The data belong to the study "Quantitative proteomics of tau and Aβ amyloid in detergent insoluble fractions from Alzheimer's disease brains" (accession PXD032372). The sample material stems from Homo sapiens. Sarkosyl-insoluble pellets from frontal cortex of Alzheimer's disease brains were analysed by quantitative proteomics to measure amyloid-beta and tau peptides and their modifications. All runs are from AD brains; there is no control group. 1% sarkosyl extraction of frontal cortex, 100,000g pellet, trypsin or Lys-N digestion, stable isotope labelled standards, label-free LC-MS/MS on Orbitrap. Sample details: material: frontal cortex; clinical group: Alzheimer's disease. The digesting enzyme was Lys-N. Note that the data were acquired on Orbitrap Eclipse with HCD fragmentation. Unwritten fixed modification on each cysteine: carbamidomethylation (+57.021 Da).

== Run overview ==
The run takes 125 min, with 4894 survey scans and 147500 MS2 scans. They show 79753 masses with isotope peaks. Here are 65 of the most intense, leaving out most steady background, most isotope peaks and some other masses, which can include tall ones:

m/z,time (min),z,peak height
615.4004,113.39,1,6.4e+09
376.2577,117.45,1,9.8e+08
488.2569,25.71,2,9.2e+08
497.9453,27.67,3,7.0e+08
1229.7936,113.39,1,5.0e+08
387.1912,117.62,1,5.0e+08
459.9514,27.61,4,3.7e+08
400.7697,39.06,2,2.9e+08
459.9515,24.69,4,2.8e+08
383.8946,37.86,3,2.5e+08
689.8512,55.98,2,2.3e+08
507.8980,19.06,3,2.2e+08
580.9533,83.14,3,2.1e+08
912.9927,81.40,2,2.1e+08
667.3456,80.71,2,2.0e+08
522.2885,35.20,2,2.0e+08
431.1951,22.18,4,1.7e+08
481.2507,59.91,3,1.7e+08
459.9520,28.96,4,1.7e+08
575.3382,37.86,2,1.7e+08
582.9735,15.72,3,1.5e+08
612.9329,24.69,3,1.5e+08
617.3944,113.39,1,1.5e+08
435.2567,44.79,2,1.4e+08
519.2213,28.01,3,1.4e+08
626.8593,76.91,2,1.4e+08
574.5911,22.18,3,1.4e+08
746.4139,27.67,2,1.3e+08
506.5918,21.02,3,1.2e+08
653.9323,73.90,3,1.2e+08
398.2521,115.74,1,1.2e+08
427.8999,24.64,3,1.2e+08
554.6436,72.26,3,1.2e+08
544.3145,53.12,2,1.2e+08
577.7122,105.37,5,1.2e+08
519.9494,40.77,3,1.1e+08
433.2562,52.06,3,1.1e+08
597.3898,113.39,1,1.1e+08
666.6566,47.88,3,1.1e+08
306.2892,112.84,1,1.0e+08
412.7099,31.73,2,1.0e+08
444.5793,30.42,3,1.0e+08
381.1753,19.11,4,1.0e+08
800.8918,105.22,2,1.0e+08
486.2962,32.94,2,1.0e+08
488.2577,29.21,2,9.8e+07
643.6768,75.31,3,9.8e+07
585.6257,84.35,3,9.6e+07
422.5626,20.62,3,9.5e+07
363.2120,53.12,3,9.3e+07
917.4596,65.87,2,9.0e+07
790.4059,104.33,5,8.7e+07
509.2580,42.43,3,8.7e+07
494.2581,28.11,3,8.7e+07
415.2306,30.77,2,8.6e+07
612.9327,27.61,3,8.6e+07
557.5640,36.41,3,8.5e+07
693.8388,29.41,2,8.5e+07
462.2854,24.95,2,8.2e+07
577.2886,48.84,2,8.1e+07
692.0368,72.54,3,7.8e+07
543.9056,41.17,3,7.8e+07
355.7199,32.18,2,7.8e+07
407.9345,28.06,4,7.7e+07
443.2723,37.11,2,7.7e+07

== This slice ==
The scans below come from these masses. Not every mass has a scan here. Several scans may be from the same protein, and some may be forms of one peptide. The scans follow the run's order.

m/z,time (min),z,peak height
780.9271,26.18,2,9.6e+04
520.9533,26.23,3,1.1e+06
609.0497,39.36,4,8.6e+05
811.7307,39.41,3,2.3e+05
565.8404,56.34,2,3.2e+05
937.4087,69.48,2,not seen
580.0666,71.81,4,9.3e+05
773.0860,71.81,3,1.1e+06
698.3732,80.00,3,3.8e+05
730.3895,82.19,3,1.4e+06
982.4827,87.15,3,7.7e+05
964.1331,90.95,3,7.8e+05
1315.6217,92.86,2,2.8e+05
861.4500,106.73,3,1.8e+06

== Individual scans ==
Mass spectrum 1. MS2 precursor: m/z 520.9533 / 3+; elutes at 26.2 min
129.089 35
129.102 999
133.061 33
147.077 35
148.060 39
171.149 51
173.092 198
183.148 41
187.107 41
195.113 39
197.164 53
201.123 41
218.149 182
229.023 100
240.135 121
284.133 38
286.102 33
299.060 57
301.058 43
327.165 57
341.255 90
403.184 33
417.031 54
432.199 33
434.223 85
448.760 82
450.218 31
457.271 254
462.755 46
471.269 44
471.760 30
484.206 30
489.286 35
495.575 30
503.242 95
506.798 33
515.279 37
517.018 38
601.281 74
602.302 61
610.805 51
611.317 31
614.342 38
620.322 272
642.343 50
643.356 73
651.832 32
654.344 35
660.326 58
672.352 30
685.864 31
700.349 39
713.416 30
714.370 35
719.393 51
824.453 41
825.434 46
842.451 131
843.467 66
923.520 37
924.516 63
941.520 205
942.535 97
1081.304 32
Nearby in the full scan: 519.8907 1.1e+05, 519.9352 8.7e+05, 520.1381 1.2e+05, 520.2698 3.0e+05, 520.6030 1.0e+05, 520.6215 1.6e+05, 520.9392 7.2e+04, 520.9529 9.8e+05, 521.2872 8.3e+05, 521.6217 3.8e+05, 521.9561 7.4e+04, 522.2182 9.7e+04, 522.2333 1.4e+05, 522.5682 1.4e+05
Top hit: KLVKEDEVVSSEKA
Conf.: secure, 99%
Identified fragments:
- 201.12: y2-NH3
- 218.15: y2
- 341.26: b3
- 403.18: internal VSSE
- 434.22: y4
- 462.76: b8-NH3^2+
- 471.27: b8^2+
- 503.24: y5-H2O
- 515.28: precursor-NH3^3+
- 602.30: y11-NH3^2+
- 610.81: y11^2+
- 620.32: y6
- 651.83: y12-NH3^2+
- 660.33: y12^2+
- 672.35: b12^2+
- 713.42: b6
- 719.39: y7
- 824.45: b7-H2O
- 825.43: b7-NH3
- 842.45: b7
- 923.52: b8-H2O
- 924.52: b8-NH3
- 941.52: b8

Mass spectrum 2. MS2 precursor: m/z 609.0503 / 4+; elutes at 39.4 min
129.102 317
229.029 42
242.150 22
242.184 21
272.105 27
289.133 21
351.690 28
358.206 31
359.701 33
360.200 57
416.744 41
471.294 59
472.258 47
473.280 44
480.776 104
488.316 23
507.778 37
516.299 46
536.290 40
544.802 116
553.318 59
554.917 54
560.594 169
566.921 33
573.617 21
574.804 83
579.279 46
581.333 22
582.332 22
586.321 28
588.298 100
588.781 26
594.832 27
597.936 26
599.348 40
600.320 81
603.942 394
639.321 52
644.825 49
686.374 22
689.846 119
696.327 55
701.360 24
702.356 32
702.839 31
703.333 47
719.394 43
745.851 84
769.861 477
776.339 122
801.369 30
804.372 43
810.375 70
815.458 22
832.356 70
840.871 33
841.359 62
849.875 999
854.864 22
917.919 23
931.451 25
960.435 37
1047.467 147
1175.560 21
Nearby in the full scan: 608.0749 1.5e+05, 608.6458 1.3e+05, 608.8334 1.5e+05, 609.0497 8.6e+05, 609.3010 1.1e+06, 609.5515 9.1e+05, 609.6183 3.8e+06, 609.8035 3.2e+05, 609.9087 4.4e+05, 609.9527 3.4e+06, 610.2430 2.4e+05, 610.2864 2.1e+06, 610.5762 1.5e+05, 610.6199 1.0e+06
Top hit: KTQIQSQESDLKSQEDDLNRA
Conf.: secure, 99%
Identified fragments:
- 358.21: b3
- 360.20: y3
- 471.29: b4
- 473.28: y4
- 579.28: y10-H2O^2+
- 581.33: b5-H2O
- 588.30: y5
- 599.35: b5
- 644.83: y11^2+
- 686.37: b6
- 703.33: y6
- 745.85: y13^2+
- 801.37: y14-H2O^2+
- 810.38: y14^2+
- 917.92: y16^2+
- 960.44: y8
- 1047.47: y9
- 1175.56: y10

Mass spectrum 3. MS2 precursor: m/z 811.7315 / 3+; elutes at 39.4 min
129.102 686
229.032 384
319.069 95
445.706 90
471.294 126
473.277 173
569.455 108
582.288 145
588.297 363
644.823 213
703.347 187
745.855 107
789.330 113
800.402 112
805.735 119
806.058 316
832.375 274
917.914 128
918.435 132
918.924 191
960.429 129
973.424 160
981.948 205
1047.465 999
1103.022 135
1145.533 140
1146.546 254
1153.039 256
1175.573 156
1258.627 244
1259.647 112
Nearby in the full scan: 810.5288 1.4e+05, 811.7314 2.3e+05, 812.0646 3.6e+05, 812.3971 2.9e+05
Same neutral mass as scan 2, in a different charge state and at about the same time. The peaks in common include scan 2's y4, y6, y8, y9, y10, y11^2+, y13^2+ and y16^2+.
Top hit: KTQIQSQESDLKSQEDDLNRA
Conf.: secure, 99%
Identified fragments:
- 471.29: b4
- 473.28: y4
- 588.30: y10^2+
- 644.82: y11^2+
- 703.35: y6
- 745.86: y13^2+
- 805.74: precursor-H2O^3+
- 806.06: precursor-NH3^3+
- 832.38: y7
- 917.91: y16^2+
- 960.43: y8
- 973.42: y17-NH3^2+
- 981.95: y17^2+
- 1047.47: y9
- 1145.53: b10
- 1153.04: y20^2+
- 1175.57: y10
- 1258.63: b11

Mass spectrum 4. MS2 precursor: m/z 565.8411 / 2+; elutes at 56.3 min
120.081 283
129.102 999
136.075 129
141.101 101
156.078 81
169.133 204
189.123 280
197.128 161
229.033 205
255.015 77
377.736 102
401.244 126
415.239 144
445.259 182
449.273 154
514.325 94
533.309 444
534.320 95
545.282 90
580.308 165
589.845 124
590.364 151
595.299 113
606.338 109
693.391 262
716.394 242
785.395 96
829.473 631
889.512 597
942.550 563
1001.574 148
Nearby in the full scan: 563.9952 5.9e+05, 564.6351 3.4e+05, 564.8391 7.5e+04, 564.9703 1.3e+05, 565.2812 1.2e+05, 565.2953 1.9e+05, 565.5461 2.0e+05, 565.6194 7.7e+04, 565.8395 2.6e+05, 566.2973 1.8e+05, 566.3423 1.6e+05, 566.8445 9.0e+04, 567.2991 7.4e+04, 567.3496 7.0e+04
Top hit: KKSGLSDIILG
Conf.: secure, 99%
Identified fragments:
- 189.12: y2
- 401.24: b4
- 415.24: b8^2+
- 514.33: b5
- 716.39: b7
- 829.47: b8
- 942.55: b9

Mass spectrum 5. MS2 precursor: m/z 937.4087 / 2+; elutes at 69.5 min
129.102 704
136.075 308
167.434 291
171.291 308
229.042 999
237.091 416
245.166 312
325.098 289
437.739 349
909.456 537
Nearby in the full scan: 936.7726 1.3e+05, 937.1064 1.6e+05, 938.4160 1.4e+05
Top hit: KLSAEPAPDFSDYSEM(ox)A
Conf.: uncertain, 60%
Identified fragments:
- 136.08: imm(Y)
- 237.09: y2
- 909.46: b9

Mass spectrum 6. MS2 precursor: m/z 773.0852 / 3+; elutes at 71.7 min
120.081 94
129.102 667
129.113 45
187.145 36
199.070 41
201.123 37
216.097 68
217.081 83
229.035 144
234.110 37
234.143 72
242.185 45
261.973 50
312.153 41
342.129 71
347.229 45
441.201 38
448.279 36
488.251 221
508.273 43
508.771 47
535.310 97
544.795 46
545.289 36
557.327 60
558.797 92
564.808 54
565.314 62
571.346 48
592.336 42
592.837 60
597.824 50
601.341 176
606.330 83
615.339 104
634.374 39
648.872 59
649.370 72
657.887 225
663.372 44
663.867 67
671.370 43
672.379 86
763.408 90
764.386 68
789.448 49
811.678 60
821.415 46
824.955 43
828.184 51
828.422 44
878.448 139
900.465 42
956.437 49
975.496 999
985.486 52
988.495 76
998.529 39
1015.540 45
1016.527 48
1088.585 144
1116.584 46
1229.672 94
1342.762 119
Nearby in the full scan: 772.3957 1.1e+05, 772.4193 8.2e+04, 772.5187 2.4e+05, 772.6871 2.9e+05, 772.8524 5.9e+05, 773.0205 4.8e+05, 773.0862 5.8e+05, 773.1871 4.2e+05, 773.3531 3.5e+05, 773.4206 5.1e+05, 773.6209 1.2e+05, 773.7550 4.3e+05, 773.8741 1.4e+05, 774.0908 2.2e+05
Top hit: KLSLDNTKDTLLPDEVSTLSK
Conf.: secure, 99%
Identified fragments:
- 129.10: y1-H2O
- 199.07: internal DT-H2O
- 201.12: internal LS
- 216.10: internal NT
- 217.08: internal DT
- 234.14: y2
- 242.19: b2
- 342.13: internal PDE
- 347.23: y3
- 448.28: y4
- 488.25: y9^2+
- 508.27: b9^2+
- 508.77: b9^2+ isotope
- 535.31: y5
- 544.80: y10^2+
- 557.33: b5
- 558.80: b10^2+
- 592.34: y11-H2O^2+
- 592.84: y11-H2O^2+ isotope
- 601.34: y11^2+
- 606.33: b11-H2O^2+
- 615.34: b11^2+
- 634.37: y6
- 663.37: b12-NH3^2+
- 671.37: b6
- 763.41: y7
- 878.45: y8
- 975.50: y9
- 1015.54: b9
- 1088.59: y10
- 1116.58: b10
- 1229.67: b11
- 1342.76: b12

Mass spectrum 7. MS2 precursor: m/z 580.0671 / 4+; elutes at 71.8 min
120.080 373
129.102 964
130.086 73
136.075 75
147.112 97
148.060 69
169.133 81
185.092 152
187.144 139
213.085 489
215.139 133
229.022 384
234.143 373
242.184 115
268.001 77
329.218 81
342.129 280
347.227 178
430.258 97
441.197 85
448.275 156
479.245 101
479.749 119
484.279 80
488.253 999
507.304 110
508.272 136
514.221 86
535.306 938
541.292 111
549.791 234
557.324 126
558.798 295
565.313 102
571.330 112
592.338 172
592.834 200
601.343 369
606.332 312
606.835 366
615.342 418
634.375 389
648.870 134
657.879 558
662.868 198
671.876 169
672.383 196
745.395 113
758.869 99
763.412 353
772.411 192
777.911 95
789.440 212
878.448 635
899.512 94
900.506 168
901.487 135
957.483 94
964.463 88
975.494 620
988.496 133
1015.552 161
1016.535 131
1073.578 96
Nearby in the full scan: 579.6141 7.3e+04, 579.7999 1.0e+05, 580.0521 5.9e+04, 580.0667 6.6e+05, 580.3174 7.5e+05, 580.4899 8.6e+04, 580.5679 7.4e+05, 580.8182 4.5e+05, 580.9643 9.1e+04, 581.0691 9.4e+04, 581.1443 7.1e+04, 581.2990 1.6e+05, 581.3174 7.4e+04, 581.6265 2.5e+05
The same neutral mass as scan 6, in a different charge state and at about the same time. Recurring here: scan 6's y4, y5, y6, y7, y8, y9, y9^2+ and y11^2+.
Top hit: KLSLDNTKDTLLPDEVSTLSK
Conf.: secure, 99%
Identified fragments:
- 129.10: y1-H2O
- 130.09: y1-NH3
- 147.11: y1
- 185.09: internal PD-CO
- 187.14: internal TL-CO
- 213.09: internal PD
- 215.14: internal TL
- 234.14: y2
- 242.18: b2
- 329.22: b3
- 342.13: internal PDE
- 347.23: y3
- 430.26: y4-H2O
- 441.20: internal PDEV
- 448.28: y4
- 479.25: y9-H2O^2+
- 479.75: y9-NH3^2+
- 488.25: y9^2+
- 508.27: b9^2+
- 535.31: y5
- 549.79: b10-H2O^2+
- 557.32: b5
- 558.80: b10^2+
- 592.34: y11-H2O^2+
- 592.83: y11-NH3^2+
- 601.34: y11^2+
- 606.33: b11-H2O^2+
- 606.84: b11-NH3^2+
- 615.34: b11^2+
- 634.38: y6
- 662.87: b12-H2O^2+
- 671.88: b12^2+
- 672.38: b12^2+ isotope
- 745.40: y7-H2O
- 763.41: y7
- 772.41: b7
- 777.91: b14^2+
- 878.45: y8
- 900.51: b8
- 957.48: y9-H2O
- 975.49: y9
- 1015.55: b9

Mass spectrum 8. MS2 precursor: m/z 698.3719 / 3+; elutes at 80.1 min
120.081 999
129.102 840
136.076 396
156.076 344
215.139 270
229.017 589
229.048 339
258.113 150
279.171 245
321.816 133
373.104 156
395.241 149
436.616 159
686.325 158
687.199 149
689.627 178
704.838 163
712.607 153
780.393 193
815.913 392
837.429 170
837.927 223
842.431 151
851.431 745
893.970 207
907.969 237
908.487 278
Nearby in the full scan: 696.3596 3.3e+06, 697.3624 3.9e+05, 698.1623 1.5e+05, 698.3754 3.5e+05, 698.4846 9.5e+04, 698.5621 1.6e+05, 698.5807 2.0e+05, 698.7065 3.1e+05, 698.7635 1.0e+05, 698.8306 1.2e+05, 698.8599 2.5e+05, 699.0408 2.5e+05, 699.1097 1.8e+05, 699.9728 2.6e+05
Top hit: KQVDPAYTGRVGASEAALFL
Conf.: uncertain, 60%
Identified fragments:
- 120.08: b2-H2O^2+
- 136.08: imm(Y)
- 279.17: y2
- 780.39: b15^2+
- 815.91: b16^2+
- 842.43: b17-H2O^2+
- 851.43: b17^2+
- 907.97: b18^2+

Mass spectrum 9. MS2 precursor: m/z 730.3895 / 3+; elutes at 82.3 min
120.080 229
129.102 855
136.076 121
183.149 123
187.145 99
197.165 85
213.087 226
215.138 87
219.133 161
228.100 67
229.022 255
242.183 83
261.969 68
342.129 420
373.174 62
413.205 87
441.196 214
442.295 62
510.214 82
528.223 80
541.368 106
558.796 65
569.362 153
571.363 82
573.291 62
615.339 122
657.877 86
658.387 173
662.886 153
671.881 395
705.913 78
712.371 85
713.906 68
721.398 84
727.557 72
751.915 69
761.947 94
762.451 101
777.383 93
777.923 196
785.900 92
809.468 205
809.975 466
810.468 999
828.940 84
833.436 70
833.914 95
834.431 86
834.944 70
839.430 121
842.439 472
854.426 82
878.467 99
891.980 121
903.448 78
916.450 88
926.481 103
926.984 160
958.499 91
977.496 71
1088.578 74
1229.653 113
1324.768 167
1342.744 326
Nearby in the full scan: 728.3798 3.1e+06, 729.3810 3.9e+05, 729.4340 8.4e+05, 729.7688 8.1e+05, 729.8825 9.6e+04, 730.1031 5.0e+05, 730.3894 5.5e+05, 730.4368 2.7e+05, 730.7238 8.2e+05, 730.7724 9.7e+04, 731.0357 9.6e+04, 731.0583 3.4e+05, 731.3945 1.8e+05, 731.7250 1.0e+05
Against scan 6, the neutral mass is about 128.09 Da lighter. Recurring here: that scan's b2, b10^2+, b11, b11^2+ and b12.
Top hit: KLSLDNTKDTLLPDEVSTLS
Conf.: probable, 90%
Identified fragments:
- 219.13: y2
- 242.18: b2
- 342.13: internal PDE
- 441.20: internal PDEV
- 442.30: b4
- 558.80: b10^2+
- 615.34: b11^2+
- 662.89: b12-H2O^2+
- 671.88: b12^2+
- 777.92: b14^2+
- 833.44: b15-H2O^2+
- 833.91: b15-NH3^2+
- 842.44: b15^2+
- 891.98: b16^2+
- 926.48: b17-H2O^2+
- 926.98: b17-NH3^2+
- 977.50: b18-NH3^2+
- 1229.65: b11
- 1324.77: b12-H2O
- 1342.74: b12

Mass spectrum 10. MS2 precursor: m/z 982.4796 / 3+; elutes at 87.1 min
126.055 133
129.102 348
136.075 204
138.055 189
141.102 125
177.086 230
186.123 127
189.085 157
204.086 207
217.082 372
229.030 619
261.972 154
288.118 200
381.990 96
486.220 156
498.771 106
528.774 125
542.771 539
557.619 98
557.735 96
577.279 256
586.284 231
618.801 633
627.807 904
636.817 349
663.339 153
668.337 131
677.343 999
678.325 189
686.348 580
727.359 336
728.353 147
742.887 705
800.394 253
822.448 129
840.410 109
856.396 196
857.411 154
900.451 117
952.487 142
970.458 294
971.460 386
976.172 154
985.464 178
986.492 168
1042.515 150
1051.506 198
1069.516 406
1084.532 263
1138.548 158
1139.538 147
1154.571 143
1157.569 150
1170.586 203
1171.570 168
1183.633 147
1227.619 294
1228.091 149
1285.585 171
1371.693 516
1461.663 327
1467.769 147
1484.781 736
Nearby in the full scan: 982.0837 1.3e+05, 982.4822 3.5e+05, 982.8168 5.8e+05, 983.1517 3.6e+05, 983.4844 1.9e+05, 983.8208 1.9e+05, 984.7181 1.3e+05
Top hit: KEHEYLGNLSTVLPTEGTLQENVSEAS
Conf.: probable, 90%
Identified fragments:
- 136.08: imm(Y)
- 177.09: y2
- 189.09: internal ST
- 217.08: internal SE
- 288.12: y3-H2O
- 486.22: internal PTEGT
- 542.77: b9^2+
- 577.28: b10-H2O^2+
- 586.28: b10^2+
- 627.81: b11-H2O^2+
- 636.82: b11^2+
- 677.34: b12-H2O^2+
- 686.35: b12^2+
- 742.89: b13^2+
- 800.39: b6
- 857.41: b7
- 971.46: b8
- 1084.53: b9
- 1170.59: b21^2+
- 1171.57: b10
- 1227.62: b22^2+
- 1371.69: b12
- 1461.66: y14
- 1467.77: b13-NH3
- 1484.78: b13

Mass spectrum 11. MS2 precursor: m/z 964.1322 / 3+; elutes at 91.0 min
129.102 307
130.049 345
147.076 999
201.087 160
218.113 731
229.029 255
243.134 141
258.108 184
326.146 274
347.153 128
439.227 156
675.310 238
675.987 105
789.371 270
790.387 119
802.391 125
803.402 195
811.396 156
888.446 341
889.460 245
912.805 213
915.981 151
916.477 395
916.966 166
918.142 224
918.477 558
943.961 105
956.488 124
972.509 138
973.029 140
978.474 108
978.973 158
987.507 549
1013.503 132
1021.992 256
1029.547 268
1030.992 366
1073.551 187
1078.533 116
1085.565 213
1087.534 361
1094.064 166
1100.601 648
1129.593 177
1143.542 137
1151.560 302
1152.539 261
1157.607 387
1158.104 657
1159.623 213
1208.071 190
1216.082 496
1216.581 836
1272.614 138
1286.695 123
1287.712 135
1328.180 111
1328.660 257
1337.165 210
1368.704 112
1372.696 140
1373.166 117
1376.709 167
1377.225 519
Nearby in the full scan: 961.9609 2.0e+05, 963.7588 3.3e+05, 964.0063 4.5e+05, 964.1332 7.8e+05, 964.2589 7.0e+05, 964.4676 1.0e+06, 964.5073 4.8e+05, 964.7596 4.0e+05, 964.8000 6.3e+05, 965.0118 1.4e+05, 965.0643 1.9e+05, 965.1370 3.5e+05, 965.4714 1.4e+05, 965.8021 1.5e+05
Top hit: KTSEVQELQNDLDRETSSLQELEAQ
Conf.: probable, 90%
Identified fragments:
- 130.05: y1-NH3
- 147.08: y1
- 201.09: y2-NH3
- 218.11: y2
- 347.15: y3
- 802.39: b7
- 943.96: b16^2+
- 978.47: b17-H2O^2+
- 978.97: b17-NH3^2+
- 1021.99: b18-H2O^2+
- 1030.99: b18^2+
- 1078.53: b19-H2O^2+
- 1087.53: b19^2+
- 1151.56: b20^2+
- 1216.08: b21^2+
- 1216.58: y11-H2O
- 1272.61: b11
- 1337.17: b23^2+

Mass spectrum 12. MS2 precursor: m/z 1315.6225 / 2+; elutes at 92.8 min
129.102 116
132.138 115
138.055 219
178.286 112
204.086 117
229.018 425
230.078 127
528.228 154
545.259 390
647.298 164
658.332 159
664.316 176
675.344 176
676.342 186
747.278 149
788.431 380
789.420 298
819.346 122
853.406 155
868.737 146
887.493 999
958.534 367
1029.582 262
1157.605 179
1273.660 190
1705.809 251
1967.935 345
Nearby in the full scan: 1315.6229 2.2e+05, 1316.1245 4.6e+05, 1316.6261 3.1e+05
Top hit: KTSNPFLVAAQDSETDYVTTDNLT
Conf.: probable, 90%
Identified fragments:
- 230.08: internal DN
- 545.26: y5-H2O
- 647.30: y6-NH3
- 664.32: y6
- 675.34: b6
- 788.43: b7
- 887.49: b8
- 958.53: b9
- 1029.58: b10

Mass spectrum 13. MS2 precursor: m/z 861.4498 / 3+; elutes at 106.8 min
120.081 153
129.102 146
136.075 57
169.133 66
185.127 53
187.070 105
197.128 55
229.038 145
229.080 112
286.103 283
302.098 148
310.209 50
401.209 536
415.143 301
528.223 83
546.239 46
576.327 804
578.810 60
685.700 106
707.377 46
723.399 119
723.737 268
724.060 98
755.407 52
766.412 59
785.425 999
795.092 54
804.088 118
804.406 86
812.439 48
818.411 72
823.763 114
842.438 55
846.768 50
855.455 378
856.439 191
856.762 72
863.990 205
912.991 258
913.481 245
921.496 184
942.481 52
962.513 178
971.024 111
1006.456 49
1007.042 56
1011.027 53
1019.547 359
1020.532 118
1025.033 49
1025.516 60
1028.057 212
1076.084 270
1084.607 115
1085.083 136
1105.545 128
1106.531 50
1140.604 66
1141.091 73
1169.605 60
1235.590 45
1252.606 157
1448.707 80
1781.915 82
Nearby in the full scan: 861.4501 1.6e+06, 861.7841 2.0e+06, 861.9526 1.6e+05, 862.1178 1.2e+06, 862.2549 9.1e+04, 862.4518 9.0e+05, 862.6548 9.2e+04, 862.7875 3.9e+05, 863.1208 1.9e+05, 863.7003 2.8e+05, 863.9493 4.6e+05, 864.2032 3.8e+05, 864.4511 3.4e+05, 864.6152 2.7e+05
Top hit: (ac)-ADGELNVDSLITRLLEVRGCRPG
Conf.: secure, 99%
Identified fragments:
- 187.07: internal GE
- 229.08: b2
- 286.10: b3
- 302.10: internal DGE
- 401.21: y7^2+
- 415.14: b4
- 528.22: b5
- 546.24: y5
- 578.81: y10^2+
- 707.38: y12^2+
- 755.41: y13-NH3^2+
- 766.41: y20^3+
- 818.41: b15-NH3^2+
- 823.76: y22^3+
- 855.46: precursor-H2O^3+
- 863.99: y15^2+
- 912.99: y16-NH3^2+
- 921.50: y16^2+
- 962.51: y17-NH3^2+
- 971.02: y17^2+
- 1019.55: y18-NH3^2+
- 1025.52: y9-H2O
- 1028.06: y18^2+
- 1076.08: y19-NH3^2+
- 1084.61: y19^2+
- 1140.60: y20-NH3^2+
- 1252.61: b12-H2O
- 1781.92: b16

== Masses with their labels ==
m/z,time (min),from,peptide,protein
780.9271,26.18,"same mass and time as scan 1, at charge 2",KLVKEDEVVSSEKA,RTN4
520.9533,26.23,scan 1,KLVKEDEVVSSEKA,RTN4
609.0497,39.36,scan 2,KTQIQSQESDLKSQEDDLNRA,EPS15L1
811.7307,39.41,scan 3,KTQIQSQESDLKSQEDDLNRA,EPS15L1
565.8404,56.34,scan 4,KKSGLSDIILG,EPS15L1
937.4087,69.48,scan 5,KLSAEPAPDFSDYSEM(ox)A (uncertain),"RTN4, if the peptide is right"
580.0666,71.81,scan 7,KLSLDNTKDTLLPDEVSTLSK,RTN4
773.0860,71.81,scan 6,KLSLDNTKDTLLPDEVSTLSK,RTN4
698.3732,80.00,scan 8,KQVDPAYTGRVGASEAALFL (uncertain),"EPS15L1, if the peptide is right"
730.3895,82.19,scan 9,KLSLDNTKDTLLPDEVSTLS,RTN4
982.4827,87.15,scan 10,KEHEYLGNLSTVLPTEGTLQENVSEAS,RTN4
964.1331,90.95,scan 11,KTSEVQELQNDLDRETSSLQELEAQ,EPS15L1
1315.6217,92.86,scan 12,KTSNPFLVAAQDSETDYVTTDNLT,RTN4
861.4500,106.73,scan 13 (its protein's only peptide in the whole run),(ac)-ADGELNVDSLITRLLEVRGCRPG,PPP1CB (rests on one peptide)

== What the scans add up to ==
- Scans 1, 6, 7, 9, 10 and 12: 5 peptides of Reticulon-4 (RTN4, Q9NQC3). These scans cover residues 247-273, 352-365, 513-536 and 804-824 of its 1192 residues. Scan 5 may belong here too.
- Scans 2, 3, 4 and 11: 3 peptides of Epidermal growth factor receptor substrate 15-like 1 (EPS15L1, Q9UBC2). These scans cover residues 44-54, 417-441 and 481-501 of its 864 residues. Scan 8 may belong here too.